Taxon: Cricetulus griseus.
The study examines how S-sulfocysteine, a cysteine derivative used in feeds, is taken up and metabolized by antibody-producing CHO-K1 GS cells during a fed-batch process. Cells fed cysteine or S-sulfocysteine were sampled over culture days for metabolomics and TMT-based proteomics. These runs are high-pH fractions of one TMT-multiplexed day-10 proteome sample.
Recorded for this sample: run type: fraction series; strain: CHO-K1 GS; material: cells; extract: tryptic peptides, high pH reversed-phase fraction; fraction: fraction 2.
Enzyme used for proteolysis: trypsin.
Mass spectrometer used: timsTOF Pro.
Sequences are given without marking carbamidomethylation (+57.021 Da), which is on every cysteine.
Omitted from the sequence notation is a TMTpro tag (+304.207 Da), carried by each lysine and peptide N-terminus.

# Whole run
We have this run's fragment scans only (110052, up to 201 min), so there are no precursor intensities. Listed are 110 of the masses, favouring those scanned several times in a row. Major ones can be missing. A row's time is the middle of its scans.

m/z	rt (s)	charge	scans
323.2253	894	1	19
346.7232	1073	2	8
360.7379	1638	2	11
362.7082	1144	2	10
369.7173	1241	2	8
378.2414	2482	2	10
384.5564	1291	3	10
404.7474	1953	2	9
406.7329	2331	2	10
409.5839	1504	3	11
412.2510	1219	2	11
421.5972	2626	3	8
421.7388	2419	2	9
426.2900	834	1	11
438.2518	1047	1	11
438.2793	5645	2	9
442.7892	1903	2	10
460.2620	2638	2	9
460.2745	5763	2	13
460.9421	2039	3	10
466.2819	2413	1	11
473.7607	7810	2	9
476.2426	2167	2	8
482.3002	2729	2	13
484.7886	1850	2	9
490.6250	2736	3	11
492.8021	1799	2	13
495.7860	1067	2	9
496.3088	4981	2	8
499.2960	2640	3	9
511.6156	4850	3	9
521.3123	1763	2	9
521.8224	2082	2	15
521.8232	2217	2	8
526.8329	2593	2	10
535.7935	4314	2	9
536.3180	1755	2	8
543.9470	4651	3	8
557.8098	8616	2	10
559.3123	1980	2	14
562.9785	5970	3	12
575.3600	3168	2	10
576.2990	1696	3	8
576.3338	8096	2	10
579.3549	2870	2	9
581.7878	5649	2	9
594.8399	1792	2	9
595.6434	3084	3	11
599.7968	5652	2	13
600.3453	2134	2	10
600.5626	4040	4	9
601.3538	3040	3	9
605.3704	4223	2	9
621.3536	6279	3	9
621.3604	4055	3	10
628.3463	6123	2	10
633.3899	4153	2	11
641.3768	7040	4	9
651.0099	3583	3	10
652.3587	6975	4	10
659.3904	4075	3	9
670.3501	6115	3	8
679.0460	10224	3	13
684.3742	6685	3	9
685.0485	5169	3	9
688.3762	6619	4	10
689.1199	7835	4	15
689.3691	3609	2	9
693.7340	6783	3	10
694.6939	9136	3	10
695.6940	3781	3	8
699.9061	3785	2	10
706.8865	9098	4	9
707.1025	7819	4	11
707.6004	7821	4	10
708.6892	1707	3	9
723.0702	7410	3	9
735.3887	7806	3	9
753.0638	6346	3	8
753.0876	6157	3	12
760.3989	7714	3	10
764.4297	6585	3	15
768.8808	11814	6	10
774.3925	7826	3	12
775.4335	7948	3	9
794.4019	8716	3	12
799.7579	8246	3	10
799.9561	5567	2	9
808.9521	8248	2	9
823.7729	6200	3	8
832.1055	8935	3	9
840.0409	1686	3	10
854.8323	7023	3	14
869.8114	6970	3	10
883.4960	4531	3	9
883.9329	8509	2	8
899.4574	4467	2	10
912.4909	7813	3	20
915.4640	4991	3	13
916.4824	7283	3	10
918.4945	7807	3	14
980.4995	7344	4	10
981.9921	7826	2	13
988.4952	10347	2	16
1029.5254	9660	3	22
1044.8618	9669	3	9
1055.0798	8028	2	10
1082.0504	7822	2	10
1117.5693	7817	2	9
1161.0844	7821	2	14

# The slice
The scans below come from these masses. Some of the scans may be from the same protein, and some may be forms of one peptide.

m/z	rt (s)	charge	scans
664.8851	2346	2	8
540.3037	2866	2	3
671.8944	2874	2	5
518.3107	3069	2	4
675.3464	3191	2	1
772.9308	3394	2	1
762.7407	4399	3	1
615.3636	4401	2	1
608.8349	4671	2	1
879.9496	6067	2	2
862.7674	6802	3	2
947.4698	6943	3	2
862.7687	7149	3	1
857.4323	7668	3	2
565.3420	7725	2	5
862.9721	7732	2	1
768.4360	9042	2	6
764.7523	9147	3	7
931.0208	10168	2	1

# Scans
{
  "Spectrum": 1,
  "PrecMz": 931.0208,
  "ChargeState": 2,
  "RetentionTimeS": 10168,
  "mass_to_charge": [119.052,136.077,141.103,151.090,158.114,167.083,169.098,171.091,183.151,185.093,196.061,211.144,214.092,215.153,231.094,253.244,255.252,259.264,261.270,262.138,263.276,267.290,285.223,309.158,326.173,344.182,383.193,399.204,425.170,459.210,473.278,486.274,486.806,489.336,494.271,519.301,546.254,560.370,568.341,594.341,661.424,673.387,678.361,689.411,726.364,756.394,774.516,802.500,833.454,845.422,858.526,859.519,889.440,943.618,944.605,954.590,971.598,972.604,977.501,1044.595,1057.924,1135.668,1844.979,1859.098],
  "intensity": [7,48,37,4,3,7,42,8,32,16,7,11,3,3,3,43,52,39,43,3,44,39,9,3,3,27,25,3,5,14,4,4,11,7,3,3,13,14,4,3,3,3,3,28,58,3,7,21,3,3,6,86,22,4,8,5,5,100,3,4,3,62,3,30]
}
Peptide call: AIAELGIYPAVDPLD
How sure: very strong, 99%
What each peak is: 136.077 Imm-Y; 141.103 int. PA-CO; 169.098 int. PA; 183.151 int. PL-CO; 211.144 int. PL; 326.173 y3-H2O; 344.182 y3; 383.193 int. PAVD; 459.210 y4; 489.336 b2; 560.370 b3; 661.424 a4; 689.411 b4; 726.364 y7; 802.500 b5; 859.519 b6; 889.440 y8; 944.605 a7; 954.590 b7-H2O; 972.604 b7; 1135.668 b8

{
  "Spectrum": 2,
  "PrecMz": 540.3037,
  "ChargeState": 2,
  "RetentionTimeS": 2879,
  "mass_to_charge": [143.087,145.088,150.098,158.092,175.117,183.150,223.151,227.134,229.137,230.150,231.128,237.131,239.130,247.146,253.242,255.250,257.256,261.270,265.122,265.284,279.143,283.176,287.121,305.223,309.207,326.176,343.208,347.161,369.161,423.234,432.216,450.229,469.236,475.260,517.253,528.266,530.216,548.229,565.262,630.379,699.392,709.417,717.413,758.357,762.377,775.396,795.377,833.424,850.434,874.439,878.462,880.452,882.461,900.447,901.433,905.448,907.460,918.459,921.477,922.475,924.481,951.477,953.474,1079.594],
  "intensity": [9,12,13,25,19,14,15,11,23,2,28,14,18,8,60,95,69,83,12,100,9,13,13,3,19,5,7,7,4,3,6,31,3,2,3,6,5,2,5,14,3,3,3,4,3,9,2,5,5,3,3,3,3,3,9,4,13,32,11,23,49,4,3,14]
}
Peptide call: PLDSTSR
How sure: weak, 55%
Other possibilities: other (weak, 45%)
What each peak is: 158.092 y1-NH3; 175.117 y1; 432.216 y4-H2O; 450.229 y4; 548.229 y5-NH3; 565.262 y5; 630.379 b3; 699.392 b4-H2O; 717.413 b4

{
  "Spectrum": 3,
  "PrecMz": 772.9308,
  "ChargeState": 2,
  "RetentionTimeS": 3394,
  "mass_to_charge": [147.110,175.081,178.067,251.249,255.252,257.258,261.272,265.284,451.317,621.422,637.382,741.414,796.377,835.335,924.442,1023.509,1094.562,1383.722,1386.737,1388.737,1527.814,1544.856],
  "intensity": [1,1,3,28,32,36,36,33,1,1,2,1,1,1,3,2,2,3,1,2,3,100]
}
Peptide call: ETTCQVAK
How sure: strong, 90%
What each peak is: 451.317 y1; 621.422 y3; 796.377 b4; 924.442 b5; 1023.509 b6; 1094.562 b7; 1544.856 prec

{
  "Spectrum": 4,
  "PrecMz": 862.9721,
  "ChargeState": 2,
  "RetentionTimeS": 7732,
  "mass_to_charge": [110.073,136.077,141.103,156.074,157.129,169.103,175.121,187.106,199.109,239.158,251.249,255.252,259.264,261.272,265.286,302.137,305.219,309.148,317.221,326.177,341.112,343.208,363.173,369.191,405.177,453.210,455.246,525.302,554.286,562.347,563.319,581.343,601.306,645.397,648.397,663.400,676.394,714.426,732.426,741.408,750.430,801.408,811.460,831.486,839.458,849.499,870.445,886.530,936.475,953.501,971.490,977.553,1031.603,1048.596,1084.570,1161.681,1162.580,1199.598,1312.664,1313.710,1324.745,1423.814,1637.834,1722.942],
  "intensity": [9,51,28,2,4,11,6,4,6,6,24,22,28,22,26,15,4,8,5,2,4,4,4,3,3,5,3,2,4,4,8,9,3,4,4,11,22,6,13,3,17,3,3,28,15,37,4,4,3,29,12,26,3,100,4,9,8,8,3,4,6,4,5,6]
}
Peptide call: GSITSVQAIYVPAD
How sure: very strong, 99%
What each peak is: 136.077 Imm-Y; 187.106 int. SV; 302.137 y3; 562.347 b3; 663.400 b4; 732.426 b5-H2O; 750.430 b5; 831.486 b6-H2O; 849.499 b6; 977.553 b7; 1048.596 b8; 1161.681 b9; 1324.745 b10; 1423.814 b11

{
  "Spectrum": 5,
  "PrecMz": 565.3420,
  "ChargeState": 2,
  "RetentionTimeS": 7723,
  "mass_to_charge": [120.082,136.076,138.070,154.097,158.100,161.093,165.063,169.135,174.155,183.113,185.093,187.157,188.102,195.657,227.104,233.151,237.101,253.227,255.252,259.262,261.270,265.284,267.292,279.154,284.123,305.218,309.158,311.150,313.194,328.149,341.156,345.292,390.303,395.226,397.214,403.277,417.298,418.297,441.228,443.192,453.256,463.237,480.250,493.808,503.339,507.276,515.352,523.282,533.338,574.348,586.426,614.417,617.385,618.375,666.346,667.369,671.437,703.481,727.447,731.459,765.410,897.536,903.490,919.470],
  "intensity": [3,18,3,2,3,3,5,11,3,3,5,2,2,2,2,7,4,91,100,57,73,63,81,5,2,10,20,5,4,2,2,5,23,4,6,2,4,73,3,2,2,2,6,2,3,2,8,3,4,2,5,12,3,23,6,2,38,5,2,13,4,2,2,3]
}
Peptide call: IPVGPETL
How sure: strong, 95%
What each peak is: 233.151 y2; 390.303 a1; 418.297 b1; 441.228 y4-H2O; 515.352 b2; 586.426 a3; 614.417 b3; 671.437 b4; 897.536 b6

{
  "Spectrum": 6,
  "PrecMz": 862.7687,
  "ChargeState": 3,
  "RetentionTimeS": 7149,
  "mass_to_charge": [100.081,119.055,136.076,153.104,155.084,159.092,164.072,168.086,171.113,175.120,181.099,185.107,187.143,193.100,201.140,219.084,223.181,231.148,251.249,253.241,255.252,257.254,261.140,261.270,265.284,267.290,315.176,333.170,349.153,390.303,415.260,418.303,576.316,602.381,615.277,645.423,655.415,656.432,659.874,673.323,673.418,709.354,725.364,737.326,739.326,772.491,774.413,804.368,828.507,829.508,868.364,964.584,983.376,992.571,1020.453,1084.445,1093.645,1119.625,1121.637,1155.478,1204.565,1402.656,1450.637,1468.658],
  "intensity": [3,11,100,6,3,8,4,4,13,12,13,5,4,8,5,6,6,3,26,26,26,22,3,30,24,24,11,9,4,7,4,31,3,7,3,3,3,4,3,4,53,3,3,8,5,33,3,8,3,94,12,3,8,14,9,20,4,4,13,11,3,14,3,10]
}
Peptide call: IPSAVGYQPTLATDMGTM(ox)QER
How sure: strong, 95%
What each peak is: 136.076 Imm-Y; 171.113 int. AV; 175.120 y1; 349.153 int. GYQ; 390.303 a1; 418.303 b1; 602.381 b3; 645.423 a4; 655.415 b4-H2O; 673.323 y6-CH4SO; 673.418 b4; 737.326 y6; 772.491 b5; 804.368 y7-CH4SO; 829.508 b6; 868.364 y7; 964.584 a7; 983.376 y8; 992.571 b7; 1084.445 y9; 1155.478 y10; 1204.565 y11-CH4SO; 1402.656 y13-CH4SO

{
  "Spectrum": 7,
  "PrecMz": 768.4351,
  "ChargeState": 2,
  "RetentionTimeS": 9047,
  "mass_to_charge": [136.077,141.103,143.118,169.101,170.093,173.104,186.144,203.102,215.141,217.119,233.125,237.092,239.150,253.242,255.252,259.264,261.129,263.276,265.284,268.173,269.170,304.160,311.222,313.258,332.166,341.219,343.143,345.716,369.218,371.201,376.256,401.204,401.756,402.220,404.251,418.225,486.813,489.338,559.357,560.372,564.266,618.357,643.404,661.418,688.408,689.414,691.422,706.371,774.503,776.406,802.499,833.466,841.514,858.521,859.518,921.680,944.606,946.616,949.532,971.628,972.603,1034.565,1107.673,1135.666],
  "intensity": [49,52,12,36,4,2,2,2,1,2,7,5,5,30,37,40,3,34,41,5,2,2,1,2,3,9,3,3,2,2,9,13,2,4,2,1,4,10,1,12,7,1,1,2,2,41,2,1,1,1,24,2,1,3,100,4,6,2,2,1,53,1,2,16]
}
Against scan 1, this peptide measures about 325.17 Da lighter. The peaks in common include scan 1's b2, b3, b4, b5, b6, b7 and b8. Moved by the same mass: that scan's y8 to 564.266 (y5 here).
Peptide call: AIAELGIYPAVD
How sure: very strong, 99%
What each peak is: 136.077 Imm-Y; 401.204 y4; 489.338 b2; 560.372 b3; 564.266 y5; 661.418 a4; 689.414 b4; 774.503 a5; 802.499 b5; 841.514 b6-H2O; 859.518 b6; 944.606 a7; 972.603 b7; 1107.673 a8; 1135.666 b8

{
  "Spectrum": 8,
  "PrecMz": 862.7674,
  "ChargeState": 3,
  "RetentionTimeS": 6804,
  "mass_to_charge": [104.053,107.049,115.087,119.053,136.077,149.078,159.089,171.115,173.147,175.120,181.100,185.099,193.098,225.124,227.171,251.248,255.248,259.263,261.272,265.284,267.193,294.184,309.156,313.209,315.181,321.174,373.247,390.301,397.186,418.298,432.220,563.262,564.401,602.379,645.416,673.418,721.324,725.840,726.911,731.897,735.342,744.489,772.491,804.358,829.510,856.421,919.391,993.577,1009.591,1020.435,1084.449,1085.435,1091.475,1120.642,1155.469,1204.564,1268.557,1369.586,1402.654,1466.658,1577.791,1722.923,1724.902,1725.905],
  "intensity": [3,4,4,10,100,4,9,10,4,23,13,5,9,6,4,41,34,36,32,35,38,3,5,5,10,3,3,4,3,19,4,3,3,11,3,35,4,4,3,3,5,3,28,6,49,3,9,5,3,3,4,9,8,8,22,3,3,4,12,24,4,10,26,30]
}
The same precursor as scan 6, but 6 min earlier. A modification may sit on another residue here, which would move the fragments between the two sites. Shared peaks include scan 6's b1, b3, b4, b5, b6, y1, y9 and y10.
Peptide call: IPSAVGYQPTLATDM(ox)GTMQER
How sure: very strong, 99%
What each peak is: 104.053 Imm-M; 136.077 Imm-Y; 175.120 y1; 390.301 a1; 418.298 b1; 432.220 y3; 563.262 y4; 602.379 b3; 673.418 b4; 721.324 y6; 744.489 a5; 772.491 b5; 829.510 b6; 919.391 y8-CH4SO; 1020.435 y9-CH4SO; 1084.449 y9; 1091.475 y10-CH4SO; 1120.642 b8; 1155.469 y10; 1204.564 y11-CH4SO; 1268.557 y11; 1369.586 y12; 1402.654 y13-CH4SO; 1466.658 y13

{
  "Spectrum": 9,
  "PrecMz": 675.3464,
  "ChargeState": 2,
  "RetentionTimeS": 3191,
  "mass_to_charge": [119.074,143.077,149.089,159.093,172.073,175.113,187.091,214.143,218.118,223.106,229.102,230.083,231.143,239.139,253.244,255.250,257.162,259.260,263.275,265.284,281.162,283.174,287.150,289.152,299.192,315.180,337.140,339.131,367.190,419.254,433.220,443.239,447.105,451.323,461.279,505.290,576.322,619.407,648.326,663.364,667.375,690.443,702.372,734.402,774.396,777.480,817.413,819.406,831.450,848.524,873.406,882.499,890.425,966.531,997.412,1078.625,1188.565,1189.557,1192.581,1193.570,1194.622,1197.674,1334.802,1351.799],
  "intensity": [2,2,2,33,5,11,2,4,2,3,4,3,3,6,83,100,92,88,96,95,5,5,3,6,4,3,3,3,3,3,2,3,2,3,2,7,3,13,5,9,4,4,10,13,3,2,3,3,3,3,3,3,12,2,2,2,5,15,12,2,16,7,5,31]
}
Peptide call: NNDNGAWVR
How sure: strong, 95%
What each peak is: 159.093 Imm-W; 257.162 y2-NH3; 419.254 b1; 443.239 y3-NH3; 648.326 b3; 702.372 y6; 819.406 b5; 873.406 b6-NH3; 890.425 b6

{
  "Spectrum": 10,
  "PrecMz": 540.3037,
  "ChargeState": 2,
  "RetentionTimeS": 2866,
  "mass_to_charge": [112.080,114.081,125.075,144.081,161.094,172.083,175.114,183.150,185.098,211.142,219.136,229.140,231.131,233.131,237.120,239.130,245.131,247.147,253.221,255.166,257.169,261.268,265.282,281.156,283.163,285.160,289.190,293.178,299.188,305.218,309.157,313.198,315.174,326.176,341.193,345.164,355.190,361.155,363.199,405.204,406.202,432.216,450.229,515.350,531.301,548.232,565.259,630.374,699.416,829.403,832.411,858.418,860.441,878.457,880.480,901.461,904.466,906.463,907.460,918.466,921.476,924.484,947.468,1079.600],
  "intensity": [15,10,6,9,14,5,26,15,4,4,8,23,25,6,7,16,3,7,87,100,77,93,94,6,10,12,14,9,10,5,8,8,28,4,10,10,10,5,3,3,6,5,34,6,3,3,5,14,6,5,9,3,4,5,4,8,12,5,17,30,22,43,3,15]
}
Peptide call: none found

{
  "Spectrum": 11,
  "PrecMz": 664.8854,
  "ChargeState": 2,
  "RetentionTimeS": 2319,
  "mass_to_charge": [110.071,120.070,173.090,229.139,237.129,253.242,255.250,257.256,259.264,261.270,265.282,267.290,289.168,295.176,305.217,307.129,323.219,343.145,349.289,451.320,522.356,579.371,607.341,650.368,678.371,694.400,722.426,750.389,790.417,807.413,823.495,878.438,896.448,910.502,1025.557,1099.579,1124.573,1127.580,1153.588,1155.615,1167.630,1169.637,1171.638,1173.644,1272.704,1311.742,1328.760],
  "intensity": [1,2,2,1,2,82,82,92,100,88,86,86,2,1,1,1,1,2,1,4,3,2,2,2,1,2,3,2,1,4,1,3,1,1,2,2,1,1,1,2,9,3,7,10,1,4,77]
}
Peptide call: NSTAEAK
How sure: strong, 90%
What each peak is: 451.320 y1; 522.356 y2; 607.341 b3; 678.371 b4; 722.426 y4; 807.413 b5; 823.495 y5; 878.438 b6; 910.502 y6; 1328.760 prec

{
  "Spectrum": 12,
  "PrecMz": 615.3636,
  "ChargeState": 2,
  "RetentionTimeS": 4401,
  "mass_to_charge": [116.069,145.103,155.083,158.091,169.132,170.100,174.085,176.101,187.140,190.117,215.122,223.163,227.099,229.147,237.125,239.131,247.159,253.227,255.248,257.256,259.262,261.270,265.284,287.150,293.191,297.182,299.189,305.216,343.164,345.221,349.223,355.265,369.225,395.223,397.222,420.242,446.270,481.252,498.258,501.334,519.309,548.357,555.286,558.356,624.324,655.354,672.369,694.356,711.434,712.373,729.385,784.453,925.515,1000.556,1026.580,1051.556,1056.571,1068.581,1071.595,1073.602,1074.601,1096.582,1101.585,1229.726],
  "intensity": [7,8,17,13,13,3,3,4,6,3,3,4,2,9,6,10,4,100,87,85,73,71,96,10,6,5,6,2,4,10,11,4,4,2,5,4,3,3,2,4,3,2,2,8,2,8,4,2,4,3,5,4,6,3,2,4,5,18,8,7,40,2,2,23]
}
Peptide call: PVGPETLGR
How sure: weak, 50%
Other possibilities: other (weak, 50%)
What each peak is: 158.091 y1-NH3; 305.216 tag ion; 345.221 y3; 446.270 y4; 501.334 b2; 558.356 b3; 672.369 y6; 729.385 y7; 784.453 b5

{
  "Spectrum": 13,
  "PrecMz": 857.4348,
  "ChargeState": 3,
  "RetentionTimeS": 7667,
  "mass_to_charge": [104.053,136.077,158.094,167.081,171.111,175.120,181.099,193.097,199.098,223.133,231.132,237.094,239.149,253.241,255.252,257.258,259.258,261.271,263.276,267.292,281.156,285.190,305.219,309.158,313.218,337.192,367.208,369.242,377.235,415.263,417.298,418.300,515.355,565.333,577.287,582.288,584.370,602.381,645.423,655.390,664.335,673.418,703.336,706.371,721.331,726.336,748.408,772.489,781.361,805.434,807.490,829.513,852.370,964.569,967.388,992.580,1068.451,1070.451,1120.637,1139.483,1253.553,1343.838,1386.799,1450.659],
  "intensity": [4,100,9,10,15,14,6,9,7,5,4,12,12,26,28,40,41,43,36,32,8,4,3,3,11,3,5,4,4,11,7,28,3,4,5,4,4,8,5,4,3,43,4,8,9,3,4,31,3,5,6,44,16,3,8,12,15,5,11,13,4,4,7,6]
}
Compared with scan 8, the neutral mass is about 16.00 Da lighter. Recurring here: that scan's b1, b3, b4, b5, b6, b8, y1 and y6. Moved by the same mass: that scan's y9 to 1068.451, y10 to 1139.483, y13 to 1450.659.
Peptide call: IPSAVGYQPTLATDMGTMQER
How sure: very strong, 99%
What each peak is: 104.053 Imm-M; 136.077 Imm-Y; 158.094 y1-NH3; 175.120 y1; 418.300 b1; 515.355 b2; 584.370 b3-H2O; 602.381 b3; 645.423 a4; 673.418 b4; 721.331 y6; 772.489 b5; 781.361 y14-NH3(2+); 829.513 b6; 852.370 y7; 967.388 y8; 992.580 b7; 1068.451 y9; 1120.637 b8; 1139.483 y10; 1450.659 y13

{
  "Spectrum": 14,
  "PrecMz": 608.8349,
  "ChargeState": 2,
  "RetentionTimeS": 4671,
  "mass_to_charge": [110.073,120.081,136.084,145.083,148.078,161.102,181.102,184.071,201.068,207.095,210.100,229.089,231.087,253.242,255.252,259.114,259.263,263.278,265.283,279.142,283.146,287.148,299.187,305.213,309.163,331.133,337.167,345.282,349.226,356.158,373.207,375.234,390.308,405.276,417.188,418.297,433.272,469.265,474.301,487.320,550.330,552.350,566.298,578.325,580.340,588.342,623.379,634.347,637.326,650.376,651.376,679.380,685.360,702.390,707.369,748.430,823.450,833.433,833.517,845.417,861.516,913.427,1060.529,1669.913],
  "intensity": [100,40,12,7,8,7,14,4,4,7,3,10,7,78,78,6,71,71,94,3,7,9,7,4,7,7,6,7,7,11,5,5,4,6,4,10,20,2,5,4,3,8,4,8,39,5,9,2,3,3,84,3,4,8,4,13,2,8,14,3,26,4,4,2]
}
Peptide call: QFAPIHAE
How sure: strong, 90%
What each peak is: 110.073 Imm-H; 120.081 Imm-F; 305.213 tag ion; 356.158 y3; 405.276 a1; 433.272 b1; 552.350 a2; 566.298 y5; 580.340 b2; 623.379 a3; 634.347 b3-NH3; 637.326 y6; 651.376 b3; 748.430 b4; 833.517 a5; 861.516 b5

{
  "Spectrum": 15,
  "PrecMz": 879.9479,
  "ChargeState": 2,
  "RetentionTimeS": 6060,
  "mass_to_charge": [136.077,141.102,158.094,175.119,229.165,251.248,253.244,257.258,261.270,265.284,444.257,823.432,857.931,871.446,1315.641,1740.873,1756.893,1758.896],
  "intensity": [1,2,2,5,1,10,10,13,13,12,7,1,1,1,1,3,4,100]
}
Peptide call: NFEQYTLDPATR
How sure: strong, 90%
What each peak is: 136.077 Imm-Y; 158.094 y1-NH3; 175.119 y1; 444.257 y4; 823.432 b4; 871.446 prec-NH3(2+); 1315.641 b8; 1758.896 prec

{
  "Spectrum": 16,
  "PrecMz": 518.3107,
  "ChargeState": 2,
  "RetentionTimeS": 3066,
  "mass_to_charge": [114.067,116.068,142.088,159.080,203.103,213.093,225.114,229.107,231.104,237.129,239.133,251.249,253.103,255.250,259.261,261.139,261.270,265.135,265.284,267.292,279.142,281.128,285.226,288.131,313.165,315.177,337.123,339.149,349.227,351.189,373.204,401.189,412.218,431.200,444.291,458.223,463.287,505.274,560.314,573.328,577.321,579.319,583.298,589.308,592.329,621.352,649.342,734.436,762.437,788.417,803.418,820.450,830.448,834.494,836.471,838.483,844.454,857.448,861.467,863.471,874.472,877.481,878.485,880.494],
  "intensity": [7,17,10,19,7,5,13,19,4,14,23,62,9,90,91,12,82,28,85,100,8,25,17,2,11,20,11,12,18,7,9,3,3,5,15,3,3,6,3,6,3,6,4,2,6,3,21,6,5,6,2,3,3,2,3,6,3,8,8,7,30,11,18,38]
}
Peptide call: GTEGLVR
How sure: weak, 45%
Other possibilities: other (weak, 55%)
What each peak is: 444.291 y4; 463.287 b2; 573.328 y5; 592.329 b3; 621.352 a4; 649.342 b4; 734.436 a5; 762.437 b5

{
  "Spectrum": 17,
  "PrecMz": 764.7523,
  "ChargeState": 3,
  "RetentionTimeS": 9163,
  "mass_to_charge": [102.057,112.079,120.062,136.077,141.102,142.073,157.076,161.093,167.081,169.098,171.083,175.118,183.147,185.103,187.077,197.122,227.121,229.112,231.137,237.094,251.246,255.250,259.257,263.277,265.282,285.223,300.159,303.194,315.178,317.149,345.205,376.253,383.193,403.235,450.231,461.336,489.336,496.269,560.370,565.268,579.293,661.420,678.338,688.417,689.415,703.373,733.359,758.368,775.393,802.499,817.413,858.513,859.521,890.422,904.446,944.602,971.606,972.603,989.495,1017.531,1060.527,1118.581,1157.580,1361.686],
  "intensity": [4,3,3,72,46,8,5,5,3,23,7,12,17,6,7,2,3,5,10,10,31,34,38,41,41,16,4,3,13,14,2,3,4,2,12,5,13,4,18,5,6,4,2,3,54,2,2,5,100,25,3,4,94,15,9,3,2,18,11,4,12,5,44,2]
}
Compared with scan 1, this peptide measures about 431.21 Da heavier. Shared peaks include that scan's b2, b3, b4, b5, b6 and b7. Moved by the same mass: scan 1's y3 to 775.393 (y7 here), y4 to 890.422 (y8 here), y7 to 1157.580 (y11 here).
Peptide call: AIAELGIYPAVDPLDSTSR
How sure: very strong, 99%
What each peak is: 136.077 Imm-Y; 141.102 int. PA-CO; 169.098 int. PA; 175.118 y1; 376.253 b1; 383.193 int. PAVD; 450.231 y4; 461.336 a2; 489.336 b2; 560.370 b3; 579.293 y11(2+); 661.420 a4; 678.338 y6; 689.415 b4; 758.368 y7-NH3; 775.393 y7; 802.499 b5; 859.521 b6; 890.422 y8; 972.603 b7; 989.495 y9; 1060.527 y10; 1157.580 y11

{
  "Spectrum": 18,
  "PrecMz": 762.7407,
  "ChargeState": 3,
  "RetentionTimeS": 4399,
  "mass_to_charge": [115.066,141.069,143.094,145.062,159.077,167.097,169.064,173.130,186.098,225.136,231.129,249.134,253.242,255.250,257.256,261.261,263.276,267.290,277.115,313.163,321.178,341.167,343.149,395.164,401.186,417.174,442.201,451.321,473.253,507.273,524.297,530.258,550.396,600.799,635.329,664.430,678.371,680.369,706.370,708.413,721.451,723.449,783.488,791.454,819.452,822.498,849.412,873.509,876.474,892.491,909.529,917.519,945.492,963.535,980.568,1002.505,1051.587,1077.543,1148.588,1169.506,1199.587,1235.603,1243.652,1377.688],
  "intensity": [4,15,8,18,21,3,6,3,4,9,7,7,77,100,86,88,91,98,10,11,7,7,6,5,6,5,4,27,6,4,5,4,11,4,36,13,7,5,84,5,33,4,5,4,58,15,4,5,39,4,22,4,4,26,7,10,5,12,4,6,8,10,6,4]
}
Peptide call: SDQALGSGGASAASTGNVK
How sure: very strong, 99%
What each peak is: 451.321 y1; 507.273 b2; 635.329 b3; 664.430 y3; 678.371 a4; 706.370 b4; 721.451 y4; 791.454 a5; 819.452 b5; 822.498 y5; 876.474 b6; 909.529 y6; 945.492 b7-H2O; 963.535 y7-NH3; 980.568 y7; 1002.505 b8-H2O; 1077.543 b9; 1148.588 b10; 1235.603 b11; 1377.688 b13

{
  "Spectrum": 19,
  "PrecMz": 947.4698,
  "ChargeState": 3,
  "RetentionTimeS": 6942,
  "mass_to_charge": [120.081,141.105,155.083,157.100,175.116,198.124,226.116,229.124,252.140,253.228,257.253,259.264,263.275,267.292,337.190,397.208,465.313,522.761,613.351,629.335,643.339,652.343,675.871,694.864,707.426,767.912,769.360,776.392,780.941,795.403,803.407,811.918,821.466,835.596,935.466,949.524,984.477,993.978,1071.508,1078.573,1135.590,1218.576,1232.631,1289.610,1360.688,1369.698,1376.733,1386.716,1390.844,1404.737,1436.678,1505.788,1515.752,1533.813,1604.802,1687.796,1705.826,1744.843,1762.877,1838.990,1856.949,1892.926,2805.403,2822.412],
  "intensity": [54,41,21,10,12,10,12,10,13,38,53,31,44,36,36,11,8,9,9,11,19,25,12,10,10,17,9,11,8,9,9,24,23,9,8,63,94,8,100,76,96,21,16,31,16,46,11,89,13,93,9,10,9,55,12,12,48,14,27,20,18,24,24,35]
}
Peptide call: LTSTNQEGPATFAFSPEEQQTPR
How sure: very strong, 99%
What each peak is: 120.081 Imm-F; 155.083 int. GP; 175.116 y1; 226.116 int. GPA; 629.335 y5; 707.426 b4; 769.360 y13(2+); 821.466 b5; 949.524 b6; 984.477 y8; 1071.508 y9; 1078.573 b7; 1135.590 b8; 1218.576 y10; 1232.631 b9; 1289.610 y11; 1376.733 a11; 1386.716 b11-H2O; 1404.737 b11; 1436.678 y12; 1604.802 b13-H2O; 1687.796 y15-H2O; 1705.826 y15; 1744.843 y16-H2O; 1856.949 b15

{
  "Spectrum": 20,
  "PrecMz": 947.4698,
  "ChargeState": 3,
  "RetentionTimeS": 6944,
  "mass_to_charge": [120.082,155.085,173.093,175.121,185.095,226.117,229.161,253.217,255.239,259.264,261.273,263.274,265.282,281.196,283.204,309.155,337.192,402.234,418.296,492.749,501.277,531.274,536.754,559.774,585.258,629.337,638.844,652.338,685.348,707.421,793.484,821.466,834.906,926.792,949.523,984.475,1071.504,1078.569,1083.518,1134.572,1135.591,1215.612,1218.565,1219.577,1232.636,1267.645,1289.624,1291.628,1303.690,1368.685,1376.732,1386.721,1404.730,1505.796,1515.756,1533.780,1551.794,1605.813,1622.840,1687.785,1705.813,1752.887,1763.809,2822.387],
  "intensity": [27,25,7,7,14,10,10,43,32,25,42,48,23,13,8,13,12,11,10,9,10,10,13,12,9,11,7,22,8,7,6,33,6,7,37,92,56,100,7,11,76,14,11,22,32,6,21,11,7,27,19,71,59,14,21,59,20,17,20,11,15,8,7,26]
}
The same precursor as scan 19 and at about the same time. Recurring here: scan 19's b11, y1, y5, y8, y9, y10, y11 and y15.
Peptide call: LTSTNQEGPATFAFSPEEQQTPR
How sure: very strong, 99%
What each peak is: 120.082 Imm-F; 173.093 int. AT; 175.121 y1; 226.117 int. GPA; 418.296 b1; 492.749 y8(2+); 501.277 y4; 629.337 y5; 707.421 b4; 821.466 b5; 949.523 b6; 984.475 y8; 1071.504 y9; 1078.569 b7; 1135.591 b8; 1215.612 b9-NH3; 1218.565 y10; 1232.636 b9; 1289.624 y11; 1303.690 b10; 1376.732 a11; 1386.721 b11-H2O; 1404.730 b11; 1533.780 b12-H2O; 1551.794 b12; 1605.813 b13-NH3; 1622.840 b13; 1687.785 y15-H2O; 1705.813 y15; 1752.887 b14-NH3

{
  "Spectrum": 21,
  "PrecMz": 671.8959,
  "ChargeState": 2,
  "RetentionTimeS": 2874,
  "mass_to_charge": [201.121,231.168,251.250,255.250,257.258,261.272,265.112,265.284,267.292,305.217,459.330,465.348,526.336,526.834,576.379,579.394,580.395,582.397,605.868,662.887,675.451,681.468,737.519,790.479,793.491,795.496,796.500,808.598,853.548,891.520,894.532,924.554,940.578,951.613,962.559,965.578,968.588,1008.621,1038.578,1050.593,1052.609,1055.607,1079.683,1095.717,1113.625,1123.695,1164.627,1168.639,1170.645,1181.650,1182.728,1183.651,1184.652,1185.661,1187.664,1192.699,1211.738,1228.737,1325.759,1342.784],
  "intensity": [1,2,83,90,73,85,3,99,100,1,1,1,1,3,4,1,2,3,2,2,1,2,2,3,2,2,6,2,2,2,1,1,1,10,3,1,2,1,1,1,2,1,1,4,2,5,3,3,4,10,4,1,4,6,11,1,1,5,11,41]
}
Peptide call: none found

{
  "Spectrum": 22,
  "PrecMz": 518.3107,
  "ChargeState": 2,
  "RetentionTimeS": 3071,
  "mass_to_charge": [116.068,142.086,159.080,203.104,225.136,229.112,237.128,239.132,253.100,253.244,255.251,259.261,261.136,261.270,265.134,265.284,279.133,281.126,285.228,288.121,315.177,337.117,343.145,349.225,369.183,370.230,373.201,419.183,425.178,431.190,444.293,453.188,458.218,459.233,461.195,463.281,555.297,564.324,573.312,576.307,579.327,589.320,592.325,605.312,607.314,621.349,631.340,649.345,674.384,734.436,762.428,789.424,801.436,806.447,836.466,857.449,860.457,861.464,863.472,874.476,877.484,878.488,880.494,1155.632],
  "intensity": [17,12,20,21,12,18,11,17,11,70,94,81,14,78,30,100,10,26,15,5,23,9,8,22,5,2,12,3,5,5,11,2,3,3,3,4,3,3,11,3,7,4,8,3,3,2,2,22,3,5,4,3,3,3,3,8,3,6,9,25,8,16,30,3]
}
Peptide call: GTEGLVR
How sure: moderate, 75%
Other possibilities: other (very weak, 25%)
What each peak is: 444.293 y4; 463.281 b2; 564.324 a3; 592.325 b3; 621.349 a4; 631.340 b4-H2O; 649.345 b4; 674.384 y6; 734.436 a5; 762.428 b5

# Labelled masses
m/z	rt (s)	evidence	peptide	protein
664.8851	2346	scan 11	NSTAEAK	Mical2
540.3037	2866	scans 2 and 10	PLDSTSR (uncertain)	ATP synthase subunit beta (G3HRN0), if the peptide is right
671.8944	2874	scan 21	not assigned	-
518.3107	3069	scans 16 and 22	GTEGLVR (uncertain)	ATP synthase subunit beta (G3HRN0), if the peptide is right
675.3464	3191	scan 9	NNDNGAWVR	hyaluronoglucosaminidase (A0A061IFA6)
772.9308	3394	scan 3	ETTCQVAK	Rfxap
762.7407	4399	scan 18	SDQALGSGGASAASTGNVK	Rfxap
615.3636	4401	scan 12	PVGPETLGR (only a guess)	ATP synthase subunit beta (G3HRN0), if the peptide is right
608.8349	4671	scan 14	QFAPIHAE	ATP synthase subunit beta (G3HRN0)
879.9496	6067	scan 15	NFEQYTLDPATR	Mical2
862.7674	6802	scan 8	IPSAVGYQPTLATDM(ox)GTMQER	ATP synthase subunit beta (G3HRN0)
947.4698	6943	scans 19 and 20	LTSTNQEGPATFAFSPEEQQTPR	hyaluronoglucosaminidase (A0A061IFA6)
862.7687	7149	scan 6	IPSAVGYQPTLATDMGTM(ox)QER	ATP synthase subunit beta (G3HRN0)
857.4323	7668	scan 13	IPSAVGYQPTLATDMGTMQER	ATP synthase subunit beta (G3HRN0)
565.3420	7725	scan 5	IPVGPETL	ATP synthase subunit beta (G3HRN0)
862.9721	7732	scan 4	GSITSVQAIYVPAD	ATP synthase subunit beta (G3HRN0)
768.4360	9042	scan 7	AIAELGIYPAVD	ATP synthase subunit beta (G3HRN0)
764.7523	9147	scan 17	AIAELGIYPAVDPLDSTSR	ATP synthase subunit beta (G3HRN0)
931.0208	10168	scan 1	AIAELGIYPAVDPLD	ATP synthase subunit beta (G3HRN0)

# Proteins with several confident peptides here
- Scans 1, 4, 5, 6, 7, 8, 13, 14 and 17: 7 peptides of ATP synthase subunit beta (I79_013474, G3HRN0). These scans cover residues 139-146, 167-174, 330-350, 357-370 and 393-411 of its 534 residues. Scans 2, 12, 16 and 22 may belong here too.
- Scans 3 and 18: 2 peptides of LOW QUALITY PROTEIN: regulatory factor X-associated protein isoform X2 (Rfxap, A0A9J7H9W6). These scans cover residues 132-139 and 163-181 of its 255 residues.
- Scans 9, 19 and 20: 2 peptides of hyaluronoglucosaminidase (H671_3g8843, A0A061IFA6). These scans cover residues 49-71 and 782-790 of its 1441 residues.
- Scans 11 and 15: 2 peptides of F-actin monooxygenase (Mical2, A0A9J7GS52). These scans cover residues 253-259 and 459-470 of its 1186 residues.